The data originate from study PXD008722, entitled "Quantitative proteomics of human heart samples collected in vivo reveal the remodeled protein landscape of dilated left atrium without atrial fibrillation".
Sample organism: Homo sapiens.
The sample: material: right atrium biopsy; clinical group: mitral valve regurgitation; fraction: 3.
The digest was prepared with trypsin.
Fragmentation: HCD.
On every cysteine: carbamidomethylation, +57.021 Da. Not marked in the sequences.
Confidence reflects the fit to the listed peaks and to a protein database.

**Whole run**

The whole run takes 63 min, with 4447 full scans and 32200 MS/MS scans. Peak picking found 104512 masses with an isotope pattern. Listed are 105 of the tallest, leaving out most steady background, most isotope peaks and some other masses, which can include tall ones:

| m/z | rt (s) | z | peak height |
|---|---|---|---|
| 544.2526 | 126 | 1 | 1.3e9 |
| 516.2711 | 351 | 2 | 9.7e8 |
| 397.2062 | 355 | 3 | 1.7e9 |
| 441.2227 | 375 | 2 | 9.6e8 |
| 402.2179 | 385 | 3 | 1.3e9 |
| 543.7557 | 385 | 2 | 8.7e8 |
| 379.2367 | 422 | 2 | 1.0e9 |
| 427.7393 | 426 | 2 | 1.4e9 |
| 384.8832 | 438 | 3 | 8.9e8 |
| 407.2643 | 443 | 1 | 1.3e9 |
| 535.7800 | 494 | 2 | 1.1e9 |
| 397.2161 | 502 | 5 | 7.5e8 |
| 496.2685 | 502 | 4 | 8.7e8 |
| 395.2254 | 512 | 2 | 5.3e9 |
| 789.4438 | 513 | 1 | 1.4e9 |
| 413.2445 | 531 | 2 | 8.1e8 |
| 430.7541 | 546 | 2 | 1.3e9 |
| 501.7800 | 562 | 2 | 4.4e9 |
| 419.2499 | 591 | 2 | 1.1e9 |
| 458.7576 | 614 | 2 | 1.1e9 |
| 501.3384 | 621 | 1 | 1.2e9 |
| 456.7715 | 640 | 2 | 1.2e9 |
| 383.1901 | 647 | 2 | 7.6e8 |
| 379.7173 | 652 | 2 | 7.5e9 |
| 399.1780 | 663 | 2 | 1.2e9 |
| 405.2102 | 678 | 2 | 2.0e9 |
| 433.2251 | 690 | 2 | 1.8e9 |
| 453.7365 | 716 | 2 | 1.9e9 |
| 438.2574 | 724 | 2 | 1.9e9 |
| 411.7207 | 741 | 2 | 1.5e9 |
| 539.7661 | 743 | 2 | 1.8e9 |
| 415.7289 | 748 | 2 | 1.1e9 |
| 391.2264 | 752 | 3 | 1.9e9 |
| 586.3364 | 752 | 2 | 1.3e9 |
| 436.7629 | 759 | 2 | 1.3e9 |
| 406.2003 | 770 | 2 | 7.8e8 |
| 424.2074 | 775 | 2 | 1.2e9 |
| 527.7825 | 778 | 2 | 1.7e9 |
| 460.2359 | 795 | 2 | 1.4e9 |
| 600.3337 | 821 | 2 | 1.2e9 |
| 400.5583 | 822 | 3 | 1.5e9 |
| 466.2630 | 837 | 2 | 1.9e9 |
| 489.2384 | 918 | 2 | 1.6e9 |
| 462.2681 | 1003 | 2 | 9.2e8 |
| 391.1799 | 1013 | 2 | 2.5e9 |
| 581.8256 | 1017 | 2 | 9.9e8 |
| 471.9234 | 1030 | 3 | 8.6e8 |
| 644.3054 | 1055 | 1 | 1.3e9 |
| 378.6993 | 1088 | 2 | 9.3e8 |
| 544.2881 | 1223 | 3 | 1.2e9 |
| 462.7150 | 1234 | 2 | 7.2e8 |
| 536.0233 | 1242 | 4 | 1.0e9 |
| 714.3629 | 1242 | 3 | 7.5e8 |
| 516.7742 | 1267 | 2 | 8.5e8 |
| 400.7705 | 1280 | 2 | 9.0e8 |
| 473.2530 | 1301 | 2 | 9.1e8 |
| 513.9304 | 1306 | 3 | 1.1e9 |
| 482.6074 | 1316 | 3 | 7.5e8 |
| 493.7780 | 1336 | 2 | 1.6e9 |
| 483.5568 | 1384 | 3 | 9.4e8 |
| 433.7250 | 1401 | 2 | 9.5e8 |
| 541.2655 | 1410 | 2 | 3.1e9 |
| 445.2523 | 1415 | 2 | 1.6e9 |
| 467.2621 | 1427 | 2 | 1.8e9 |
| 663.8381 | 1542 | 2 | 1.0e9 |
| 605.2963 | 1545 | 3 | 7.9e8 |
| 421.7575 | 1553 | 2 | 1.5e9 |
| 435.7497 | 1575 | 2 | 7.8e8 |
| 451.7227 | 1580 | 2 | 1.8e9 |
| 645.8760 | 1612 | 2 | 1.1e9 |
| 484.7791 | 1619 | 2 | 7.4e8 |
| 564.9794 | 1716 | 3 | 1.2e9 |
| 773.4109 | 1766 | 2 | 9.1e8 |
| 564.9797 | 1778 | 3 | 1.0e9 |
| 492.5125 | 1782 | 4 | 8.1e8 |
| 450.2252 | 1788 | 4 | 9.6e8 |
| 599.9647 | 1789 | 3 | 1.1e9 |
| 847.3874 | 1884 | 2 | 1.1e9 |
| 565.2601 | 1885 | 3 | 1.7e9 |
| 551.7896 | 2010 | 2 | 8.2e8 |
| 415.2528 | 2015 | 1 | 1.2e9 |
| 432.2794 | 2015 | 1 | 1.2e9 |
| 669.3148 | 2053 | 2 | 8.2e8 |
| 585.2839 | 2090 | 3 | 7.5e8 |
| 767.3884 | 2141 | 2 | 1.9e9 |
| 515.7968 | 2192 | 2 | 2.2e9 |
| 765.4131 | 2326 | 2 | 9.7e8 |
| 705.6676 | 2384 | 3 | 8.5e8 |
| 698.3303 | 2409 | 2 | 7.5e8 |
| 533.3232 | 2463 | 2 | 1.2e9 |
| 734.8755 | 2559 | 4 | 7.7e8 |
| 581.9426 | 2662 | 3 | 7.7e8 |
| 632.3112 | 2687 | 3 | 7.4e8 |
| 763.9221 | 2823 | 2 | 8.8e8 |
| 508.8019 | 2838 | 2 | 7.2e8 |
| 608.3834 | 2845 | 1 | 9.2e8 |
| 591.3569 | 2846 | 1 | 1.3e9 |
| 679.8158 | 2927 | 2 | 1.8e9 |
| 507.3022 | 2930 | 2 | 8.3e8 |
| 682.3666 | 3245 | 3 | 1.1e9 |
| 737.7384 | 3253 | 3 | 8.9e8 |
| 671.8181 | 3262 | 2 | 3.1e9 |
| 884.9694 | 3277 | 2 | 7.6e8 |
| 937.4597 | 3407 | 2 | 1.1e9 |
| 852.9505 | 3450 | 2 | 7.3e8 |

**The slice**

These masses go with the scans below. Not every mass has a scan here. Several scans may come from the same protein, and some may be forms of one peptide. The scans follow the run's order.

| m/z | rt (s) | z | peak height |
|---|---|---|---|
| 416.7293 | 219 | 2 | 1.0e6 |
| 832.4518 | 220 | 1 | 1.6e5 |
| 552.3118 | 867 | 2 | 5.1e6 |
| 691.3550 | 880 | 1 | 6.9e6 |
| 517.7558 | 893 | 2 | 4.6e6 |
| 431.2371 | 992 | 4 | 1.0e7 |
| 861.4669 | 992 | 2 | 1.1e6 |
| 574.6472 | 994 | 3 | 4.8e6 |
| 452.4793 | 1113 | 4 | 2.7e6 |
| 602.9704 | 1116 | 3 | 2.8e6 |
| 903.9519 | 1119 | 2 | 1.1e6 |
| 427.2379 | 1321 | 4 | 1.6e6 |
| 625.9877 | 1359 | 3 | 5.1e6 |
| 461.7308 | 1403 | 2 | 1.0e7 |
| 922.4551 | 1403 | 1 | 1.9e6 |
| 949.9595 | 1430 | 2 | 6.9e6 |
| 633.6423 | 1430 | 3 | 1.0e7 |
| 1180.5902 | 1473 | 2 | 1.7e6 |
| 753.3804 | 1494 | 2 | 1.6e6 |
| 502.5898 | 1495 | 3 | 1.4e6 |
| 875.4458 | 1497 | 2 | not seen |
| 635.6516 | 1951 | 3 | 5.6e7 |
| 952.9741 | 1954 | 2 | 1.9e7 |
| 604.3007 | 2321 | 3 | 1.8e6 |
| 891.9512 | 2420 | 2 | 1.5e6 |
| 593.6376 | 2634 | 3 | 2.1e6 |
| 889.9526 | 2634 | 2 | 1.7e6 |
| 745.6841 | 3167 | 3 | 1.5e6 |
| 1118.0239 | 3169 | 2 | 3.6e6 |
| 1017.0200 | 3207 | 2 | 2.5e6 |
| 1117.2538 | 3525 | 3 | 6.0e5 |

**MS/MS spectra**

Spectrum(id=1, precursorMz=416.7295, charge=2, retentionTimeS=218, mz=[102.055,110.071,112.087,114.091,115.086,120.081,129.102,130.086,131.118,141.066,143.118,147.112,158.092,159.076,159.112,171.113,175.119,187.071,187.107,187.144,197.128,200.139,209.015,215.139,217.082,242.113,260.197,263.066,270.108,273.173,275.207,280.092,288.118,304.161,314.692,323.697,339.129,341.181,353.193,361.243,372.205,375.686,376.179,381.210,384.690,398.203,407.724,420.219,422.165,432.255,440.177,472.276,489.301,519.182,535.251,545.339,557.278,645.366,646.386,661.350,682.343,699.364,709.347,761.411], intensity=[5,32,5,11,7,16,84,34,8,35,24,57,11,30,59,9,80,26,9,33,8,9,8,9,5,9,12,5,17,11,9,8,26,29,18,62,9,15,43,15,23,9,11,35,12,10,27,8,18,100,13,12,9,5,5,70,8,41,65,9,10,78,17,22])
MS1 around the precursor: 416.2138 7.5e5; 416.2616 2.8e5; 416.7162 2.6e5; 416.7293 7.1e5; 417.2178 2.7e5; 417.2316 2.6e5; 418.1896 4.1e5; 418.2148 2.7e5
Top candidate: ADTLKER (high)
Protein: Casein kinase I isoform gamma-1 (CSNK1G1, Q9HCP0) (or a close relative)
Annotation: immonium E (102.055) | immonium R-NH3 (112.087) | y1-NH3 (158.092) | a2 (159.076) | y1 (175.119) | b2 (187.071) | int. TL-CO (187.144) | int. TL-H2O (197.128) | int. TL (215.139) | int. DT (217.082) | b3-H2O (270.108) | y4++ (273.173) | b3 (288.118) | y2 (304.161) | y5-H2O++ (314.692) | y5++ (323.697) | y6-H2O++ (372.205) | y6++ (381.210) | prec-H2O++ (407.724) | y3 (432.255) | int. TLKE (472.276) | y4 (545.339) | y5 (646.386) | y6 (761.411)

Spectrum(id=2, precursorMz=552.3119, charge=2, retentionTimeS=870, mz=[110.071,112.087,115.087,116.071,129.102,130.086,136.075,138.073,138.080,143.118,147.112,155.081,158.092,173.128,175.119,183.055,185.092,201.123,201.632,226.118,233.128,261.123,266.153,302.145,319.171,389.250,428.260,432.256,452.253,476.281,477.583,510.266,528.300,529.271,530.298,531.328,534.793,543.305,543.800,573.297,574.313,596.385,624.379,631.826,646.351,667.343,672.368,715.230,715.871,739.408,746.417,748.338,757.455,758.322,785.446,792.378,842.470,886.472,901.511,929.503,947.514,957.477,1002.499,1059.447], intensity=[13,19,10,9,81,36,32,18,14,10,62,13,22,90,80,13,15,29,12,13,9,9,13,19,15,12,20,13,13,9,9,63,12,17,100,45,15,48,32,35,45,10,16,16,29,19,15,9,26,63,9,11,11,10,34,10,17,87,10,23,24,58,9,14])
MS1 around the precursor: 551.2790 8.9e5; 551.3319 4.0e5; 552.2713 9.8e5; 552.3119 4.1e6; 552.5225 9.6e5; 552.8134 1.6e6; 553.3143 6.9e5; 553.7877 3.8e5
Top candidate: TVTRDVIGSR (high)
Protein: Small ribosomal subunit protein uS9m (MRPS9, P82933)
Annotation: immonium R-NH3 (112.087) | y1-NH3 (158.092) | a2 (173.128) | y1 (175.119) | b2 (201.123) | y3-NH3 (302.145) | y3 (319.171) | y4 (432.256) | y8++ (452.253) | y5 (531.328) | prec-H2O++ (543.305) | prec-NH3++ (543.800) | b5 (573.297) | y6 (646.351) | b6 (672.368) | a7 (757.455) | b7 (785.446) | b8 (842.470) | y8-NH3 (886.472) | a9 (901.511) | b9 (929.503)

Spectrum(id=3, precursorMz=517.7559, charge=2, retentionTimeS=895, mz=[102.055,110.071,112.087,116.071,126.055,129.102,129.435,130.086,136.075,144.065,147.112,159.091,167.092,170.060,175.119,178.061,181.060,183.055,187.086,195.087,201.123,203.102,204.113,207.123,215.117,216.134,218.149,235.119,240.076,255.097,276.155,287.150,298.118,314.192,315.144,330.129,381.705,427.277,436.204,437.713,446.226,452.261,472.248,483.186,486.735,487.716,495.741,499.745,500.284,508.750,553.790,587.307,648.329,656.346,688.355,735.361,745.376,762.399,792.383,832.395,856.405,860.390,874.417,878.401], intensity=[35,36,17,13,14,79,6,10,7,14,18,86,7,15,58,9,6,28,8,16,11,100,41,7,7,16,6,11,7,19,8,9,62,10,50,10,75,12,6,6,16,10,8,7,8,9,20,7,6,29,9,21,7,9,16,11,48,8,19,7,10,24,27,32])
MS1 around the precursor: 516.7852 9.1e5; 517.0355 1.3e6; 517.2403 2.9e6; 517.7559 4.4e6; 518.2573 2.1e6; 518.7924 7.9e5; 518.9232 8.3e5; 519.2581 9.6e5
Top candidate: (+42.01)-TEGTCLRR (high)
Protein: Lanosterol synthase (LSS, P48449)
Annotation: immonium E (102.055) | immonium R-NH3 (112.087) | a1 (116.071) | b1 (144.065) | y1 (175.119) | b2-H2O (255.097) | y2-NH3 (314.192) | b3 (330.129) | y6++ (381.705) | y3-NH3 (427.277) | y7-NH3++ (437.713) | y7++ (446.226) | prec-H2O++ (508.750) | y4-NH3 (587.307) | y5-NH3 (688.355) | y6-NH3 (745.376) | y6 (762.399) | a7 (832.395) | b7 (860.390) | y7-NH3 (874.417)

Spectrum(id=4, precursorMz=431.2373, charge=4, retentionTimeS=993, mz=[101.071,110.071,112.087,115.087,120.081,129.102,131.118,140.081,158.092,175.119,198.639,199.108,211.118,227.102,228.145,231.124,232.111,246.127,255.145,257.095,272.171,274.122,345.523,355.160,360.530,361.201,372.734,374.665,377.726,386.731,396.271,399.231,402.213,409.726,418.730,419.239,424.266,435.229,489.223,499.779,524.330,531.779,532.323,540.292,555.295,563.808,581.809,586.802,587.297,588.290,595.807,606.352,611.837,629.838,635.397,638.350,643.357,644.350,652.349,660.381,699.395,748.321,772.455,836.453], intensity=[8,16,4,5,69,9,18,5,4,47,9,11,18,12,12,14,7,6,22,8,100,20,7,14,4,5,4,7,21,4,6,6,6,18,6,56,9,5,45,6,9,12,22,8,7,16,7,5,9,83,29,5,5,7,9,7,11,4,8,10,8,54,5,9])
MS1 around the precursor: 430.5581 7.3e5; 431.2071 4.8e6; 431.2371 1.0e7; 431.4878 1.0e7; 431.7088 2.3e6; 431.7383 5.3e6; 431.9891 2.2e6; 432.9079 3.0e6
Top candidate: ARPVM(+15.99)KHPEQIFPR (high)
Protein: Small ribosomal subunit protein uS9m (MRPS9, P82933)
Annotation: immonium Q (101.071) | immonium H (110.071) | immonium R-NH3 (112.087) | immonium F (120.081) | y1-NH3 (158.092) | y1 (175.119) | int. PE-CO (199.108) | b2-NH3 (211.118) | int. PE (227.102) | b2 (228.145) | y2-NH3 (255.145) | y2 (272.171) | int. PEQ (355.160) | a4 (396.271) | y3-NH3 (402.213) | b7-H2O++ (409.726) | b7++ (418.730) | y3 (419.239) | b4 (424.266) | b9++ (531.779) | y4 (532.323) | b10-H2O++ (586.802) | b10-NH3++ (587.297) | b10++ (595.807) | b6-CH4SO (635.397) | y5-NH3 (643.357) | b11++ (652.349) | y5 (660.381) | b6 (699.395) | b7-CH4SO (772.455) | b7 (836.453)

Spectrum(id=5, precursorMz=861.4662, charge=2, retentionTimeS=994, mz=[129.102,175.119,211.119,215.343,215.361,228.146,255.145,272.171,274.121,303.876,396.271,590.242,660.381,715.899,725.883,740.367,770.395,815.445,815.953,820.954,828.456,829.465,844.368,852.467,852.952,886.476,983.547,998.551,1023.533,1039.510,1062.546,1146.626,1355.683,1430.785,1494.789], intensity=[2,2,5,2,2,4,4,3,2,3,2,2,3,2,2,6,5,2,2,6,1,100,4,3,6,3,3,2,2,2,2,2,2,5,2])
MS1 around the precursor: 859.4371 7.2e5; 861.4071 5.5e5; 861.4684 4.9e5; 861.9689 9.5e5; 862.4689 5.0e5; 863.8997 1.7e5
The same neutral mass as scan 4, at another charge and at about the same time. Shared peaks include scan 4's b2, y1, y2 and y5.
Top candidate: ARPVM(+15.99)KHPEQIFPR (fairly high)
Protein: Small ribosomal subunit protein uS9m (MRPS9, P82933)
Annotation: y1 (175.119) | b2-NH3 (211.119) | b2 (228.146) | y2-NH3 (255.145) | y2 (272.171) | y5 (660.381) | b12++ (725.883) | prec-CH4SO++ (829.465) | prec-H2O++ (852.467) | prec-NH3++ (852.952) | y7 (886.476) | b9-CH4SO (998.551) | y8 (1023.533) | b9 (1062.546) | y12-CH4SO (1430.785) | y12 (1494.789)

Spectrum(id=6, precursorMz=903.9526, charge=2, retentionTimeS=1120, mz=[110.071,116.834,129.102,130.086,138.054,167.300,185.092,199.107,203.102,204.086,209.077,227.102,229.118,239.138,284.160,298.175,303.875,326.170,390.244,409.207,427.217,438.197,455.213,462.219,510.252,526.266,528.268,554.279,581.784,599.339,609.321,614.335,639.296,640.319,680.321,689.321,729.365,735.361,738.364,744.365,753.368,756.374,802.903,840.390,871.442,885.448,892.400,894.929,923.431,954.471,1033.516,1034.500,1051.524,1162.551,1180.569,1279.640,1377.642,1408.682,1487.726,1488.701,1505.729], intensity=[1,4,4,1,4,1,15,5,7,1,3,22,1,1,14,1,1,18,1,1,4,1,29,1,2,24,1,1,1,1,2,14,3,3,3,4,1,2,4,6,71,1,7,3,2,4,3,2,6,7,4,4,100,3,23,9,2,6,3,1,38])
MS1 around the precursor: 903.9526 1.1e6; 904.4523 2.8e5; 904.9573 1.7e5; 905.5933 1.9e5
Top candidate: TTVPEVEPPQDSHSRK (high)
Protein: Peripherin (PRPH, P41219)
Annotation: immonium H (110.071) | y1-H2O (129.102) | y1-NH3 (130.086) | b2-H2O (185.092) | int. PE-CO (199.107) | b2 (203.102) | int. PE (227.102) | int. EV (229.118) | b3-H2O (284.160) | int. TVP (298.175) | int. VPE (326.170) | y3 (390.244) | int. TVPE (427.217) | int. PPQD (438.197) | int. PEVE (455.213) | b5-H2O (510.252) | y9++ (526.266) | b5 (528.268) | y10-H2O++ (581.784) | b6-H2O (609.321) | y5 (614.335) | y11++ (640.319) | y6 (729.365) | b7-H2O (738.364) | y13-H2O++ (744.365) | y13++ (753.368) | b7 (756.374) | y14++ (802.903) | y7-NH3 (840.390) | y8 (954.471) | y9-H2O (1033.516) | y9-NH3 (1034.500) | y9 (1051.524) | y10-H2O (1162.551) | y10 (1180.569) | y11 (1279.640) | y12 (1408.682) | y13-H2O (1487.726) | y13-NH3 (1488.701) | y13 (1505.729)

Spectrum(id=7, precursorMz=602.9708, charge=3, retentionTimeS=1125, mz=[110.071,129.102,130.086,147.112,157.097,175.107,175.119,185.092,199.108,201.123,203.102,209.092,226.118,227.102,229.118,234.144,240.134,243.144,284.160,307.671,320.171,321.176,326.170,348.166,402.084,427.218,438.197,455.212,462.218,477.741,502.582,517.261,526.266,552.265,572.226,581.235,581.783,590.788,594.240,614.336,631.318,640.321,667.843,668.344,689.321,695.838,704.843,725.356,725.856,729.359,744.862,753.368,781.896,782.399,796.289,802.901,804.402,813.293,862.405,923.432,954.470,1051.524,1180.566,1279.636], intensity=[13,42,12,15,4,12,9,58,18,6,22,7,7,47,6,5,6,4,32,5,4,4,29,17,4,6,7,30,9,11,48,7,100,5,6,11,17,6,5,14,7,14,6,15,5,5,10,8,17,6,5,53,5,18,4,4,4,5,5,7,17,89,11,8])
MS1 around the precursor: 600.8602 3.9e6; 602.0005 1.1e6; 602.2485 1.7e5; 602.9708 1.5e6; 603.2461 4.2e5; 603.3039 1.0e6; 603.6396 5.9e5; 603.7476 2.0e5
The same neutral mass as scan 6, at another charge and at about the same time. Shared peaks include that scan's y8, y9, y9++, y10, y11, y11++, y13++ and y14++.
Top candidate: TTVPEVEPPQDSHSRK (high)
Protein: Peripherin (PRPH, P41219)
Annotation: immonium H (110.071) | y1-H2O (129.102) | y1-NH3 (130.086) | y1 (147.112) | a2 (175.107) | b2-H2O (185.092) | int. PE-CO (199.108) | int. TV (201.123) | b2 (203.102) | int. PE-H2O (209.092) | int. PQ (226.118) | int. PE (227.102) | int. EV (229.118) | b3-H2O (284.160) | y5++ (307.671) | int. VPE (326.170) | int. TVPE (427.218) | int. PPQD (438.197) | int. PEVE (455.212) | y8++ (477.741) | y13+++ (502.582) | y9-H2O++ (517.261) | y9++ (526.266) | int. PEVEP (552.265) | y10-H2O++ (581.783) | y10++ (590.788) | y5 (614.336) | y11-H2O++ (631.318) | y11++ (640.321) | y12-H2O++ (695.838) | y12++ (704.843) | y6 (729.359) | y13-NH3++ (744.862) | y13++ (753.368) | y14++ (802.901) | y8 (954.470) | y9 (1051.524) | y10 (1180.566) | y11 (1279.636)

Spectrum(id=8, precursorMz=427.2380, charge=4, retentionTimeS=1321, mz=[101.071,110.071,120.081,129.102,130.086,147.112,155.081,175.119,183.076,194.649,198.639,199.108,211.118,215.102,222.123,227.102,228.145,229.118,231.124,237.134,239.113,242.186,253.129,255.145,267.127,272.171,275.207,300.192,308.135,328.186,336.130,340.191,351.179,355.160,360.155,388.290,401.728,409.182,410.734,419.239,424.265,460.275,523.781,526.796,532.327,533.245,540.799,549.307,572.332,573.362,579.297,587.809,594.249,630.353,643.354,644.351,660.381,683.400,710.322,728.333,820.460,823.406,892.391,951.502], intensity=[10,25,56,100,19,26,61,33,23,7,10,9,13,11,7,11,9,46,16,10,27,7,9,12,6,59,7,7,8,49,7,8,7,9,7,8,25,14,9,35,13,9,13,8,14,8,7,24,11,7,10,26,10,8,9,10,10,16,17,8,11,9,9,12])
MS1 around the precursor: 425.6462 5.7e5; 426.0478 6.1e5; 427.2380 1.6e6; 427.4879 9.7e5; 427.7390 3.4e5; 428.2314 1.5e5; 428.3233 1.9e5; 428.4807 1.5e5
Against scan 5, this peptide measures about 15.99 Da lighter. Recurring here: scan 5's b2, y1, y2 and y5.
Top candidate: ARPVMKHPEQIFPR (high)
Protein: Small ribosomal subunit protein uS9m (MRPS9, P82933)
Annotation: immonium Q (101.071) | immonium H (110.071) | immonium F (120.081) | y1 (175.119) | b2-NH3 (211.118) | b2 (228.145) | y2-NH3 (255.145) | y2 (272.171) | int. PEQ (355.160) | b7-H2O++ (401.728) | b7++ (410.734) | y3 (419.239) | b4 (424.265) | b9++ (523.781) | y4 (532.327) | b10-NH3++ (579.297) | b10++ (587.809) | y5-NH3 (643.354) | b11++ (644.351) | y5 (660.381) | b6 (683.400) | b7 (820.460)

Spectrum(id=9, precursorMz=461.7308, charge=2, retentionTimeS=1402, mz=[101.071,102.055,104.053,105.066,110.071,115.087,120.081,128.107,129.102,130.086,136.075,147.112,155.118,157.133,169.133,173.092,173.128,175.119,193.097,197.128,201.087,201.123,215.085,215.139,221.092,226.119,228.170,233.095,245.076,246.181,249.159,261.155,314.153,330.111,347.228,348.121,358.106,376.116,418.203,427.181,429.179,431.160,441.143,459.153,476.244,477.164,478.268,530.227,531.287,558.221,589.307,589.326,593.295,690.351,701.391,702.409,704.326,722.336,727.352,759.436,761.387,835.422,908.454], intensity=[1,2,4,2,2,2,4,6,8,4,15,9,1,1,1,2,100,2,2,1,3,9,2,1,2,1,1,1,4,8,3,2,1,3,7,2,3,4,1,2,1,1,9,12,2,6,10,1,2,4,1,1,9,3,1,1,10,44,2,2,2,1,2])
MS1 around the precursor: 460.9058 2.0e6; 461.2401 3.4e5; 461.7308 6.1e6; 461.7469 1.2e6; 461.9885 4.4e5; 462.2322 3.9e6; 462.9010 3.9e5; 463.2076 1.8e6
Top candidate: SIEDMTVK (high)
Protein: CAP-Gly domain-containing linker protein 1 (CLIP1, P30622)
Annotation: immonium E (102.055) | immonium M (104.053) | y1-H2O (129.102) | y1-NH3 (130.086) | y1 (147.112) | a2 (173.128) | b2 (201.123) | int. MT-H2O (215.085) | y2-H2O (228.170) | int. MT (233.095) | int. ED (245.076) | y2 (246.181) | int. DMT-H2O (330.111) | y3 (347.228) | int. DMT (348.121) | int. EDM-H2O (358.106) | int. EDM (376.116) | b4-H2O (427.181) | int. EDMT (477.164) | y4 (478.268) | b5-H2O (558.221) | y5 (593.295) | y6-H2O (704.326) | y6 (722.336) | y7 (835.422)

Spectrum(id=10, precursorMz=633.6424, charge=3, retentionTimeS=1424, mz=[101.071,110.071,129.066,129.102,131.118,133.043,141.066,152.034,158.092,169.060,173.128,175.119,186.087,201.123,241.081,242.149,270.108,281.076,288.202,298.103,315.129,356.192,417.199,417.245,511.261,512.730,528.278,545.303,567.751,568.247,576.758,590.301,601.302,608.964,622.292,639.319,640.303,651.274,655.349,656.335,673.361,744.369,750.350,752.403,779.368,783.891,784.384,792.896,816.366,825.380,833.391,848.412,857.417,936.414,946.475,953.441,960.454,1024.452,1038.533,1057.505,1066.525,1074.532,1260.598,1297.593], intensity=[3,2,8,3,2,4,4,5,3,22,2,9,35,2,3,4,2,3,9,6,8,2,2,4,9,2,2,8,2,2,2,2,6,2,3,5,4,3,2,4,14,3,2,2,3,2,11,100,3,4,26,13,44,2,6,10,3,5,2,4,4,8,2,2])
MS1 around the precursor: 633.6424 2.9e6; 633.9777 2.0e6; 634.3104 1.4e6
Top candidate: GQEPARADQLCQQELR (high)
Protein: Peripherin (PRPH, P41219)
Annotation: immonium Q (101.071) | immonium C(cam) (133.043) | a2 (158.092) | b2-NH3 (169.060) | y1 (175.119) | b2 (186.087) | int. QL (242.149) | y2 (288.202) | b3-NH3 (298.103) | b3 (315.129) | y6++ (417.199) | y3 (417.245) | int. PARAD (511.261) | y4-NH3 (528.278) | y4 (545.303) | b6-NH3 (622.292) | b6 (639.319) | y5-H2O (655.349) | y5-NH3 (656.335) | y5 (673.361) | y12++ (744.369) | y13-H2O++ (783.891) | y13-NH3++ (784.384) | y13++ (792.896) | y6-NH3 (816.366) | b8 (825.380) | y6 (833.391) | y14-H2O++ (848.412) | y14++ (857.417) | b9-NH3 (936.414) | y7 (946.475) | b9 (953.441) | a10 (1038.533) | y8-NH3 (1057.505) | b10 (1066.525) | y8 (1074.532) | y10 (1260.598)

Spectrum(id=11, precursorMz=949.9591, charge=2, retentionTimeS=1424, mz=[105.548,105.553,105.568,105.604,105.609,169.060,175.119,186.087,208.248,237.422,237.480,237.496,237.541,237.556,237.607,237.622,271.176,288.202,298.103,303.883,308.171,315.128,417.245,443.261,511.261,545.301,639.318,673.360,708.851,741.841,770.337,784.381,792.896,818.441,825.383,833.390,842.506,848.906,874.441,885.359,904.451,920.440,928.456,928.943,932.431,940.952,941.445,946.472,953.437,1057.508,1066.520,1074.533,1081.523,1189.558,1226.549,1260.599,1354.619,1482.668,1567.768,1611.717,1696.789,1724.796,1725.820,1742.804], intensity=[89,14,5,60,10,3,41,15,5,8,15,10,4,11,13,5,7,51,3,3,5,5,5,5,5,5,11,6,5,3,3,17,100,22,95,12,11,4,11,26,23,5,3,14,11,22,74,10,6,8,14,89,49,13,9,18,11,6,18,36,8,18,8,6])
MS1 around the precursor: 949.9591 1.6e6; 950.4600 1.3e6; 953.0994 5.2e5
The same neutral mass as scan 10, at another charge and at about the same time. Recurring here: scan 10's y3, y4, y5, y6, y7, y8, y10 and y13++.
Top candidate: GQEPARADQLCQQELR (high)
Protein: Peripherin (PRPH, P41219)
Annotation: b2-NH3 (169.060) | y1 (175.119) | b2 (186.087) | y2-NH3 (271.176) | y2 (288.202) | b3-NH3 (298.103) | b3 (315.128) | y3 (417.245) | int. PARAD (511.261) | y4 (545.301) | b6 (639.318) | y5 (673.360) | y11++ (708.851) | b13++ (741.841) | y13-NH3++ (784.381) | y13++ (792.896) | b8 (825.383) | y6 (833.390) | y14-NH3++ (848.906) | y7-H2O (928.456) | prec-H2O++ (940.952) | prec-NH3++ (941.445) | y7 (946.472) | b9 (953.437) | y8-NH3 (1057.508) | b10 (1066.520) | y8 (1074.533) | y9 (1189.558) | b11 (1226.549) | y10 (1260.599) | b12 (1354.619) | b13 (1482.668) | y13-NH3 (1567.768) | b14 (1611.717) | y14-NH3 (1696.789) | b15 (1724.796)

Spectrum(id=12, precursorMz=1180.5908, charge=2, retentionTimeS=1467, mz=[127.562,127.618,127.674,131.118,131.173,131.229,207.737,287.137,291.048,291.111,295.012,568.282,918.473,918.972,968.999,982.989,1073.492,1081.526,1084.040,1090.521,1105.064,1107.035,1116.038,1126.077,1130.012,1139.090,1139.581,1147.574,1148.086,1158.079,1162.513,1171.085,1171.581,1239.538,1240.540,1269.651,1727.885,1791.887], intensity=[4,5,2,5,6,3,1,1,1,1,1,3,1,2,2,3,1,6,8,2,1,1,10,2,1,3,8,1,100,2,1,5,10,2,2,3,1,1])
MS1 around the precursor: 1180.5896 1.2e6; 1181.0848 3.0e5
Top candidate: GQPREPQVYTLPPSREEM(+15.99)TK selected as M+1 (fairly high)
Protein: Immunoglobulin heavy constant gamma 2 (IGHG2, P01859) (or a close relative)
Annotation: b5 (568.282) | b16++ (918.473) | b16++ isotope (918.972) | b17++ (982.989) | y9-NH3 (1073.492) | y9 (1090.521) | b19++ (1107.035) | prec-CH4SO++ (1148.086) | prec-H2O++ (1171.085) | prec-NH3++ (1171.581) | b11 (1269.651) | y15-CH4SO (1727.885) | y15 (1791.887)

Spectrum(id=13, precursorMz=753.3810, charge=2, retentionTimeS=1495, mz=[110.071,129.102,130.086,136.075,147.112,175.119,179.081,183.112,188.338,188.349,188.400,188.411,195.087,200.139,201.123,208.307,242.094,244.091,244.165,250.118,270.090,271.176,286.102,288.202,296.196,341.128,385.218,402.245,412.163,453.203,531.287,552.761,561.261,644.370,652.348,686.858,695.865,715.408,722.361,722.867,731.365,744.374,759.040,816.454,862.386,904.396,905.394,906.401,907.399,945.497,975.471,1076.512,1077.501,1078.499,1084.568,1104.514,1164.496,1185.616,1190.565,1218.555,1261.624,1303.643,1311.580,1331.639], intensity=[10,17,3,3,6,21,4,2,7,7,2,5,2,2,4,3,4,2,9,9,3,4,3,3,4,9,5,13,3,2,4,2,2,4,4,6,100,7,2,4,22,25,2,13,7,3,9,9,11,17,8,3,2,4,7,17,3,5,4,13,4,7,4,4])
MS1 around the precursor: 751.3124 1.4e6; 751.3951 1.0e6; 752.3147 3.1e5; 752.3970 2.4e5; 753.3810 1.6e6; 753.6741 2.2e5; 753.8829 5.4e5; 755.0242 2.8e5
Top candidate: DSTTRETALENIR (high)
Protein: Isoform T1 of Sestrin-1 (SESN1, Q9Y6P5-2)
Annotation: y1 (175.119) | int. EN (244.091) | y2-NH3 (271.176) | b3-H2O (286.102) | y2 (288.202) | y3-NH3 (385.218) | y3 (402.245) | y4 (531.287) | b10++ (552.761) | b5 (561.261) | y5 (644.370) | y11++ (652.348) | y12-H2O++ (686.858) | y12++ (695.865) | y6 (715.408) | prec-H2O++ (744.374) | y7 (816.454) | b8 (862.386) | y8 (945.497) | b9 (975.471) | a10 (1076.512) | y9-NH3 (1084.568) | b10 (1104.514) | y10-NH3 (1185.616) | a11 (1190.565) | b11 (1218.555) | a12 (1303.643) | b12 (1331.639)

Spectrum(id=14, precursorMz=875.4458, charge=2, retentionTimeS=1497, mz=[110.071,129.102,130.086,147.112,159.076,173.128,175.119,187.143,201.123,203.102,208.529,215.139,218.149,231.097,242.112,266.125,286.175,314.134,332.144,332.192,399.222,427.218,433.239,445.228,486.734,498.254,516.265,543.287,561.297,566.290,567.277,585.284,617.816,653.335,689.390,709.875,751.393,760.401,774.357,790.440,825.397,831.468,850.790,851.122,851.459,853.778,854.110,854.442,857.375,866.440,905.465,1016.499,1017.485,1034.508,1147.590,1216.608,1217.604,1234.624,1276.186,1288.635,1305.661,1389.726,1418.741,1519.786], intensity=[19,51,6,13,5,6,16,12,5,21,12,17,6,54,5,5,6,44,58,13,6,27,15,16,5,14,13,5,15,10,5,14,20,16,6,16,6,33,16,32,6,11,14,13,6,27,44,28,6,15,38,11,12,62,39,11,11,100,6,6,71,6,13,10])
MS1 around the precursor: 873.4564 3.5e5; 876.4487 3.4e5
Top candidate: TETLASLEDTKQTNAK (high)
Protein: CAP-Gly domain-containing linker protein 1 (CLIP1, P30622)
Annotation: y1-H2O (129.102) | y1-NH3 (130.086) | y1 (147.112) | int. AS (159.076) | int. TL-CO (187.143) | y2-NH3 (201.123) | a2 (203.102) | int. TL (215.139) | y2 (218.149) | b2 (231.097) | int. TLA (286.175) | b3-H2O (314.134) | b3 (332.144) | y3 (332.192) | b4-H2O (427.218) | y4 (433.239) | b4 (445.228) | b5-H2O (498.254) | b5 (516.265) | y5-H2O (543.287) | y5 (561.297) | b6-H2O (585.284) | y11++ (617.816) | y12++ (653.335) | y6 (689.390) | y13++ (709.875) | y14-H2O++ (751.393) | y14++ (760.401) | y7 (790.440) | prec-H2O++ (866.440) | y8 (905.465) | y9-H2O (1016.499) | y9-NH3 (1017.485) | y9 (1034.508) | y10 (1147.590) | y11-H2O (1216.608) | y11-NH3 (1217.604) | y11 (1234.624) | y12-NH3 (1288.635) | y12 (1305.661) | y13 (1418.741) | y14 (1519.786)

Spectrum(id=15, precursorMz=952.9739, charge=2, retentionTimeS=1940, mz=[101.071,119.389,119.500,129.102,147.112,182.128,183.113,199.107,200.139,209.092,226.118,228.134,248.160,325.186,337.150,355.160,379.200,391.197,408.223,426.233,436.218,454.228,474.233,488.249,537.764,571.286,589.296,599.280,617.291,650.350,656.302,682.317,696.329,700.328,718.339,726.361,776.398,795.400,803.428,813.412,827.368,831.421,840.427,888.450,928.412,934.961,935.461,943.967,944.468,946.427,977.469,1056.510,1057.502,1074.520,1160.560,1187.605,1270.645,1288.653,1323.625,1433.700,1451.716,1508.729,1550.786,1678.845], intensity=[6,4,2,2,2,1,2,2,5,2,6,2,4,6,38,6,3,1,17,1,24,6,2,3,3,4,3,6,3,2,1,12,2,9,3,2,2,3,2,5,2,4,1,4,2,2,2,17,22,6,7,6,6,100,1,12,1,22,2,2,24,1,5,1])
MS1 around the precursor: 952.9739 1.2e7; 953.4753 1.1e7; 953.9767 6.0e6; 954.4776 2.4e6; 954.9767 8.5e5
Top candidate: EPQVYTLPPSREEMTK (high)
Protein: Immunoglobulin heavy constant gamma 2 (IGHG2, P01859) (or a close relative)
Annotation: immonium Q (101.071) | y1-H2O (129.102) | y1 (147.112) | a2 (199.107) | int. QV-CO (200.139) | b2-H2O (209.092) | int. PQ (226.118) | int. QV (228.134) | y2 (248.160) | int. PQV (325.186) | b3-H2O (337.150) | b3 (355.160) | y3 (379.200) | int. QVY (391.197) | a4 (426.233) | b4-H2O (436.218) | b4 (454.228) | int. PQVY (488.249) | y9++ (537.764) | a5 (589.296) | b5-H2O (599.280) | b5 (617.291) | int. PPSREE (696.329) | b6-H2O (700.328) | b6 (718.339) | y12++ (726.361) | a7 (803.428) | b7-H2O (813.412) | b7 (831.421) | y15++ (888.450) | prec-H2O++ (943.967) | prec-NH3++ (944.468) | y8 (977.469) | y9-H2O (1056.510) | y9-NH3 (1057.502) | y9 (1074.520) | y10 (1187.605) | y11-H2O (1270.645) | y11 (1288.653) | y12-H2O (1433.700) | y12 (1451.716) | b13-H2O (1508.729) | y13 (1550.786) | y14 (1678.845)

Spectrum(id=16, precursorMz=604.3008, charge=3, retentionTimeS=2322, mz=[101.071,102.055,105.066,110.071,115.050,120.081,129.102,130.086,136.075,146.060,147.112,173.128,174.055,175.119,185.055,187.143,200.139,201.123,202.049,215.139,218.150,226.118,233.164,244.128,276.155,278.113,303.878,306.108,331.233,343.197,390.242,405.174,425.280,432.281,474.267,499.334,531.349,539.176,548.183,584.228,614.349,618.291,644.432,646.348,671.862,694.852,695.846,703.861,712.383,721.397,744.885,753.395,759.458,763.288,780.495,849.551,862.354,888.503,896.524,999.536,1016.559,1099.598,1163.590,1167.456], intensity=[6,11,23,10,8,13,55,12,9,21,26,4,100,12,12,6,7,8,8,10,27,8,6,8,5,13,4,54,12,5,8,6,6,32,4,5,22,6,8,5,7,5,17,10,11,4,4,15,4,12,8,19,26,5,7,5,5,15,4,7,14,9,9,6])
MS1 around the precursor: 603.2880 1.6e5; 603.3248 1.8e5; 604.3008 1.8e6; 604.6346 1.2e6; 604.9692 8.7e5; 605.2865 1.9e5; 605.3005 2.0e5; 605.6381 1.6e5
Top candidate: SW(+31.99)VDKM(+15.99)QEDLVTLAK (fairly high)
Protein: Voltage-dependent calcium channel subunit alpha-2/delta-1 (CACNA2D1, P54289)
Annotation: immonium Q (101.071) | immonium E (102.055) | y1-H2O (129.102) | y1-NH3 (130.086) | y1 (147.112) | int. TL-CO (187.143) | y2-H2O (200.139) | y2-NH3 (201.123) | int. TL (215.139) | y2 (218.150) | int. DK (244.128) | a2 (278.113) | b2 (306.108) | y3 (331.233) | int. VDK (343.197) | b3 (405.174) | y4 (432.281) | y5 (531.349) | b9++ (584.228) | y11-CH4SO++ (614.349) | y6 (644.432) | y11++ (646.348) | y12-CH4SO++ (671.862) | y12-H2O++ (694.852) | y12++ (703.861) | y13-CH4SO++ (721.397) | y13-NH3++ (744.885) | y13++ (753.395) | y7 (759.458) | y8 (888.503) | y9-NH3 (999.536) | y9 (1016.559) | y10-CH4SO (1099.598) | y10 (1163.590) | b9 (1167.456)

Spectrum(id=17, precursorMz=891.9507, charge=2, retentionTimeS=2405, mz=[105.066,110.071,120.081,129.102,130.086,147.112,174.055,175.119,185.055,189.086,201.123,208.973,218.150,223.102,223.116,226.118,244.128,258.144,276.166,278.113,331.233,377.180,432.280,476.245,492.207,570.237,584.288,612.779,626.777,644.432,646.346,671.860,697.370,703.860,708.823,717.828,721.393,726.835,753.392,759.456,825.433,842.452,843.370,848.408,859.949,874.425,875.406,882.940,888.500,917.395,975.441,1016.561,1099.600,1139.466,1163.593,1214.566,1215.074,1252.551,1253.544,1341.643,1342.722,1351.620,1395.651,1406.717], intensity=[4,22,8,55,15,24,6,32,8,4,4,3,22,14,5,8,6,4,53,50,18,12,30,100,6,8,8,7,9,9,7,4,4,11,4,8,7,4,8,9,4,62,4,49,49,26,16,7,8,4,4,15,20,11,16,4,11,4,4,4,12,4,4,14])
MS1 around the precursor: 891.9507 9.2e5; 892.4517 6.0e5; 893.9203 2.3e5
Relative to scan 16, the neutral mass is about 27.99 Da lighter. Shared peaks include scan 16's y6, y7, y8, y9, y10, y11++, y12++ and y13++. Moved by the same mass, divided by the ion's charge: scan 16's b2 to 278.113, b3 to 377.180, b9 to 1139.466, b9++ to 570.237.
Top candidate: SW(+3.99)VDKM(+15.99)QEDLVTLAK (fairly high)
Protein: Voltage-dependent calcium channel subunit alpha-2/delta-1 (CACNA2D1, P54289)
Annotation: y1-H2O (129.102) | y1-NH3 (130.086) | y1 (147.112) | y2-NH3 (201.123) | y2 (218.150) | b2 (278.113) | y3 (331.233) | b3 (377.180) | y4 (432.280) | b4 (492.207) | b9++ (570.237) | b10++ (626.777) | y6 (644.432) | y11++ (646.346) | y12-CH4SO++ (671.860) | y12++ (703.860) | b12-H2O++ (717.828) | y13-CH4SO++ (721.393) | b12++ (726.835) | y13++ (753.392) | y7 (759.456) | prec-CH4SO++ (859.949) | prec-H2O++ (882.940) | y8 (888.500) | y9 (1016.561) | y10-CH4SO (1099.600) | b9 (1139.466) | y10 (1163.593) | b10 (1252.551) | b10 isotope (1253.544) | y12-CH4SO (1342.722) | b11 (1351.620) | y12 (1406.717)

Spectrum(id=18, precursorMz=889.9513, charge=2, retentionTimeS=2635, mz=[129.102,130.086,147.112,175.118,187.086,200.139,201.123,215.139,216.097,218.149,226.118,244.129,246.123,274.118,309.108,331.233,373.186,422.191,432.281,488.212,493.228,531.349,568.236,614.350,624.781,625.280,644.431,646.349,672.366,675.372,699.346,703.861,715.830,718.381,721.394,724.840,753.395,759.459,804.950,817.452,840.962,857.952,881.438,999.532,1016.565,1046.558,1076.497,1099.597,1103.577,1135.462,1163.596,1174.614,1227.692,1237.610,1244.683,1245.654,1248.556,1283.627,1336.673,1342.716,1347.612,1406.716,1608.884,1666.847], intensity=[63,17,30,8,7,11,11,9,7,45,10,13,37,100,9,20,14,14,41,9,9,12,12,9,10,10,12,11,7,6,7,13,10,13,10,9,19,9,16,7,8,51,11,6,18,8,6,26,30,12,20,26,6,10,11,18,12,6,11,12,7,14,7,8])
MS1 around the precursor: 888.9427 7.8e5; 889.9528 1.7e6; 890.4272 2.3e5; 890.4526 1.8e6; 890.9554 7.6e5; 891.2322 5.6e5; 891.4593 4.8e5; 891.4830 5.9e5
Against scan 17, this peptide measures about 4.00 Da lighter. Shared peaks include scan 17's y6, y7, y9, y10, y11++, y12, y12++ and y13++. Shifted by that mass, divided by the ion's charge: scan 17's b2 to 274.118, b3 to 373.186, b4 to 488.212, b9 to 1135.462, b9++ to 568.236.
Top candidate: SWVDKM(+15.99)QEDLVTLAK (high)
Protein: Voltage-dependent calcium channel subunit alpha-2/delta-1 (CACNA2D1, P54289)
Annotation: y1-H2O (129.102) | y1-NH3 (130.086) | y1 (147.112) | y2-H2O (200.139) | y2-NH3 (201.123) | int. TL (215.139) | y2 (218.149) | int. DK (244.129) | a2 (246.123) | b2 (274.118) | y3 (331.233) | b3 (373.186) | y4 (432.281) | b4 (488.212) | y5 (531.349) | b9++ (568.236) | y11-CH4SO++ (614.350) | b10++ (624.781) | b10++ isotope (625.280) | y6 (644.431) | y11++ (646.349) | b6-CH4SO (699.346) | y12++ (703.861) | b12-H2O++ (715.830) | y13-CH4SO++ (721.394) | b12++ (724.840) | y13++ (753.395) | y7 (759.459) | prec-CH4SO++ (857.952) | prec-NH3++ (881.438) | y9-NH3 (999.532) | y9 (1016.565) | y10-CH4SO (1099.597) | b9 (1135.462) | y10 (1163.596) | y11-CH4SO (1227.692) | b10 (1248.556) | b11-CH4SO (1283.627) | y12-CH4SO (1342.716) | b11 (1347.612) | y12 (1406.716)

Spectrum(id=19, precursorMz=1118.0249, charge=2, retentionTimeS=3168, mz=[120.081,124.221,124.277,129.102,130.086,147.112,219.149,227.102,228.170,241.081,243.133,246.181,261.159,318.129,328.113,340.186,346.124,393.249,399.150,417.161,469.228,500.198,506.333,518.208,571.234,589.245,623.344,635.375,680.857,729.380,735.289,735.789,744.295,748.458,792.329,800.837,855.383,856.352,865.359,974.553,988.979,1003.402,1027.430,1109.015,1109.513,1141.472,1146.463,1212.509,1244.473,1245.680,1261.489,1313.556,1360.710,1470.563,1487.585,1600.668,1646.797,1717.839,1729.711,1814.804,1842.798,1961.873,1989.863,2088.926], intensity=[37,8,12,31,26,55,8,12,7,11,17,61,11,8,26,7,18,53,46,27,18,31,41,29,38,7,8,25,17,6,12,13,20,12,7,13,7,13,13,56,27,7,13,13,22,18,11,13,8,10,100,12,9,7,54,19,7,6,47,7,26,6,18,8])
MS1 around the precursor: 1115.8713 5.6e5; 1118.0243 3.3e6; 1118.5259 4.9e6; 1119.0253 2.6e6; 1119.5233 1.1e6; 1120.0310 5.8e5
Top candidate: (+42.01)-TDSATANGDDRDPEIELFVK (high)
Protein: Isoform 1 of Chloride intracellular channel protein 5 (CLIC5, Q9NZA1-2)
Annotation: immonium F (120.081) | y1-H2O (129.102) | y1-NH3 (130.086) | y1 (147.112) | int. PE (227.102) | y2-H2O (228.170) | b2-H2O (241.081) | int. EI (243.133) | y2 (246.181) | int. LF (261.159) | a3 (318.129) | b3-H2O (328.113) | int. PEI (340.186) | b3 (346.124) | y3 (393.249) | b4-H2O (399.150) | b4 (417.161) | int. PEIE (469.228) | b5-H2O (500.198) | y4 (506.333) | b5 (518.208) | b6-H2O (571.234) | b6 (589.245) | y10++ (623.344) | y5 (635.375) | y11++ (680.857) | int. PEIELF (729.380) | b14-H2O++ (735.289) | b14-NH3++ (735.789) | b14++ (744.295) | y6 (748.458) | b15-NH3++ (792.329) | b15++ (800.837) | b16-H2O++ (856.352) | b16++ (865.359) | y8 (974.553) | y18++ (988.979) | prec-H2O++ (1109.015) | prec-NH3++ (1109.513) | b11 (1146.463) | b12-NH3 (1244.473) | y10 (1245.680) | b12 (1261.489) | y11 (1360.710) | b14-NH3 (1470.563) | b14 (1487.585) | b15 (1600.668) | y14 (1646.797) | y15 (1717.839) | b16 (1729.711) | a17 (1814.804) | b17 (1842.798) | a18 (1961.873) | b18 (1989.863) | b19 (2088.926)

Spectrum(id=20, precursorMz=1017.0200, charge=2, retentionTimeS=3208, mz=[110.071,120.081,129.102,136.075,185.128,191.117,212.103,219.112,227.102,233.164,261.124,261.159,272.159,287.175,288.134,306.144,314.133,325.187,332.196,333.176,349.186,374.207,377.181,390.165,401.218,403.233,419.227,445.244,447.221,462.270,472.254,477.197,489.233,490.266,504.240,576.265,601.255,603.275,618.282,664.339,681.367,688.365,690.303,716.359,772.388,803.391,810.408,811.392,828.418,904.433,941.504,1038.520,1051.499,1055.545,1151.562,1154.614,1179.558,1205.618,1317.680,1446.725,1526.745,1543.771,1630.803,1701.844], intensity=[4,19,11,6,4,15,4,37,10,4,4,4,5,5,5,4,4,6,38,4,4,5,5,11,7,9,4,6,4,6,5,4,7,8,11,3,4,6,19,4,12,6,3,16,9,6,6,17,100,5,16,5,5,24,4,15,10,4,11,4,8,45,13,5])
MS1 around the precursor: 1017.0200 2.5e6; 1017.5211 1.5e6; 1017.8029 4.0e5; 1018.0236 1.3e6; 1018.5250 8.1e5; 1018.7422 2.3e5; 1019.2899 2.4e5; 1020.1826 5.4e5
Top candidate: AFLASPEYVNLPINGNGKQ(+0.98) (fairly high) / AFLASPEYVNLPINGN(+0.98)GKQ (very low)
Protein: Glutathione S-transferase P (GSTP1, P09211)
Annotation (first sequence): immonium F (120.081) | immonium Y (136.075) | int. LA (185.128) | a2 (191.117) | b2 (219.112) | int. PE (227.102) | int. FL-CO (233.164) | int. FL (261.159) | int. LAS (272.159) | int. SPE (314.133) | int. NLP (325.187) | b3 (332.196) | y3 (333.176) | int. YVN (377.181) | int. PEY (390.165) | b4 (403.233) | int. FLAS (419.227) | y4 (447.221) | a5 (462.270) | b5-H2O (472.254) | int. SPEY (477.197) | int. PEYV (489.233) | b5 (490.266) | y5 (504.240) | y6-NH3 (601.255) | int. PEYVN (603.275) | y6 (618.282) | a7 (688.365) | b7 (716.359) | y14++ (772.388) | y8-NH3 (811.392) | y8 (828.418) | y9 (941.504) | y10-NH3 (1038.520) | y10 (1055.545) | y11 (1154.614) | b11 (1205.618) | y12 (1317.680) | y13 (1446.725) | y14-NH3 (1526.745) | y14 (1543.771) | y15 (1630.803) | y16 (1701.844)

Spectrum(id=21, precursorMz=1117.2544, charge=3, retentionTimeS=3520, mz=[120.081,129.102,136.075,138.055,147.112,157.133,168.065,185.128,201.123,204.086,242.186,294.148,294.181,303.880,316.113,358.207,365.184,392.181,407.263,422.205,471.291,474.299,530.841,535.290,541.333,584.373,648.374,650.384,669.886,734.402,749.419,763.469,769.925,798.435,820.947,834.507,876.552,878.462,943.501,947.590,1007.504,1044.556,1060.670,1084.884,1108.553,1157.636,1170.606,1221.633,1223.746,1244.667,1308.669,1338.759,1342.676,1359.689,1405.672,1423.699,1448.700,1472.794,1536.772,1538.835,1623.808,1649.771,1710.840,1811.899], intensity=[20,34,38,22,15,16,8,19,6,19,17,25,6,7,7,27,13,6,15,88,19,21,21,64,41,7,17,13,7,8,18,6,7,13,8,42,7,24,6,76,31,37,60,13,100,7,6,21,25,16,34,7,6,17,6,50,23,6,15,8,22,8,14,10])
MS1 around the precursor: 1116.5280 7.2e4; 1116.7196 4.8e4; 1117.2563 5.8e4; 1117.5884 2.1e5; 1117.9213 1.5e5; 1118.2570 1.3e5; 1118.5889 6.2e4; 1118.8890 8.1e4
Top candidate: AILKDPPVILYDEATSSLDSITEETILGAM(+15.99)K (fairly high)
Protein: Iron-sulfur clusters transporter ABCB7, mitochondrial (ABCB7, O75027)
Annotation: y1-H2O (129.102) | immonium Y (136.075) | y1 (147.112) | a2 (157.133) | b2 (185.128) | int. SL (201.123) | int. LK (242.186) | y2 (294.148) | int. PPV (294.181) | int. DEA (316.113) | y4-CH4SO (358.207) | y3 (365.184) | int. LYD (392.181) | int. PPVI (407.263) | y4 (422.205) | y5-CH4SO (471.291) | b9++ (474.299) | b10++ (530.841) | y5 (535.290) | b5 (541.333) | y6-CH4SO (584.373) | y6 (648.374) | b12++ (669.886) | b13++ (734.402) | y7 (749.419) | b14++ (769.925) | b8 (834.507) | y8 (878.462) | y9-CH4SO (943.501) | b9 (947.590) | y9 (1007.504) | y10-CH4SO (1044.556) | b10 (1060.670) | y10 (1108.553) | y11-CH4SO (1157.636) | y11 (1221.633) | b11 (1223.746) | y12-CH4SO (1244.667) | y12 (1308.669) | b12 (1338.759) | b25-H2O++ (1342.676) | y13-CH4SO (1359.689) | y13-H2O (1405.672) | y13 (1423.699) | y14 (1536.772) | b14 (1538.835) | y15 (1623.808) | y16 (1710.840) | y17 (1811.899)

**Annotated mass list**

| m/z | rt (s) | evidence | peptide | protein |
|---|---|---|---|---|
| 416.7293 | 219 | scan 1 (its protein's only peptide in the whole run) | ADTLKER | CSNK1G1 (or a close relative) (rests on one peptide) |
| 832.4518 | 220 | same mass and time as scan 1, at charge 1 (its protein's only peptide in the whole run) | ADTLKER | CSNK1G1 (or a close relative) (rests on one peptide) |
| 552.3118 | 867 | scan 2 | TVTRDVIGSR | MRPS9 |
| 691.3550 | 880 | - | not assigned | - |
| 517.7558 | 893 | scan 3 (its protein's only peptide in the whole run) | (+42.01)-TEGTCLRR | LSS (rests on one peptide) |
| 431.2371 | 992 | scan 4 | ARPVM(+15.99)KHPEQIFPR | MRPS9 |
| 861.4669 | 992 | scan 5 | ARPVM(+15.99)KHPEQIFPR | MRPS9 |
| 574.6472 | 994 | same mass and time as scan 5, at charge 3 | ARPVM(+15.99)KHPEQIFPR | MRPS9 |
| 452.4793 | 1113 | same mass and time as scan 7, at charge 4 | TTVPEVEPPQDSHSRK | PRPH |
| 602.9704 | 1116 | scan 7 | TTVPEVEPPQDSHSRK | PRPH |
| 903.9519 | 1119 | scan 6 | TTVPEVEPPQDSHSRK | PRPH |
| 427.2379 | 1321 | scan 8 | ARPVMKHPEQIFPR | MRPS9 |
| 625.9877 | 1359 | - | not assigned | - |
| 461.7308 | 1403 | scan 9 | SIEDMTVK | CLIP1 |
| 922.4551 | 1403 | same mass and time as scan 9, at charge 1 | SIEDMTVK | CLIP1 |
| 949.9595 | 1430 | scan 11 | GQEPARADQLCQQELR | PRPH |
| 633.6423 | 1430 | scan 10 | GQEPARADQLCQQELR | PRPH |
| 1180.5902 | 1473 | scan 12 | GQPREPQVYTLPPSREEM(+15.99)TK selected as M+1 | IGHG2 (or a close relative) |
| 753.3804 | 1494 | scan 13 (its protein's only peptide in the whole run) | DSTTRETALENIR | SESN1 (rests on one peptide) |
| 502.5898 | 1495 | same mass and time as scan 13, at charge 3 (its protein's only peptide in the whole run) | DSTTRETALENIR | SESN1 (rests on one peptide) |
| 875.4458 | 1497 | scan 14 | TETLASLEDTKQTNAK | CLIP1 |
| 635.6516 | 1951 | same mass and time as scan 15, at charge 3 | EPQVYTLPPSREEMTK | IGHG2 (or a close relative) |
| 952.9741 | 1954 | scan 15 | EPQVYTLPPSREEMTK | IGHG2 (or a close relative) |
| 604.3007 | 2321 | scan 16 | SW(+31.99)VDKM(+15.99)QEDLVTLAK | CACNA2D1 |
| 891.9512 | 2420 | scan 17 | SW(+3.99)VDKM(+15.99)QEDLVTLAK | CACNA2D1 |
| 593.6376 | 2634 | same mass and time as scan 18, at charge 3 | SWVDKM(+15.99)QEDLVTLAK | CACNA2D1 |
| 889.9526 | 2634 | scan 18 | SWVDKM(+15.99)QEDLVTLAK | CACNA2D1 |
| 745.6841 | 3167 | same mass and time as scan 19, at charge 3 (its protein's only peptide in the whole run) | (+42.01)-TDSATANGDDRDPEIELFVK | CLIC5 (rests on one peptide) |
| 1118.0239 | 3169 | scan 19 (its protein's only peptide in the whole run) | (+42.01)-TDSATANGDDRDPEIELFVK | CLIC5 (rests on one peptide) |
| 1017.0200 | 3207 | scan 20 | AFLASPEYVNLPINGNGKQ(+0.98) (site uncertain) | GSTP1 |
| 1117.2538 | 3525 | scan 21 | AILKDPPVILYDEATSSLDSITEETILGAM(+15.99)K | ABCB7 |

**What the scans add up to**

- Scans 2, 4, 5 and 8: 2 peptides of Small ribosomal subunit protein uS9m (MRPS9, P82933). These scans cover residues 121-134 and 189-198 of its 396 residues.
- Scans 6, 7, 10 and 11: 2 peptides of Peripherin (PRPH, P41219). These scans cover residues 134-149 and 421-436 of its 470 residues.
- Scans 9 and 14: 2 peptides of CAP-Gly domain-containing linker protein 1 (CLIP1, P30622). These scans cover residues 978-985 and 1103-1118 of its 1438 residues.
- Scans 12 and 15: 2 peptides of Immunoglobulin heavy constant gamma 2 (IGHG2, P01859). These scans cover residues 220-239 of its 395 residues. Each could also come from a close relative.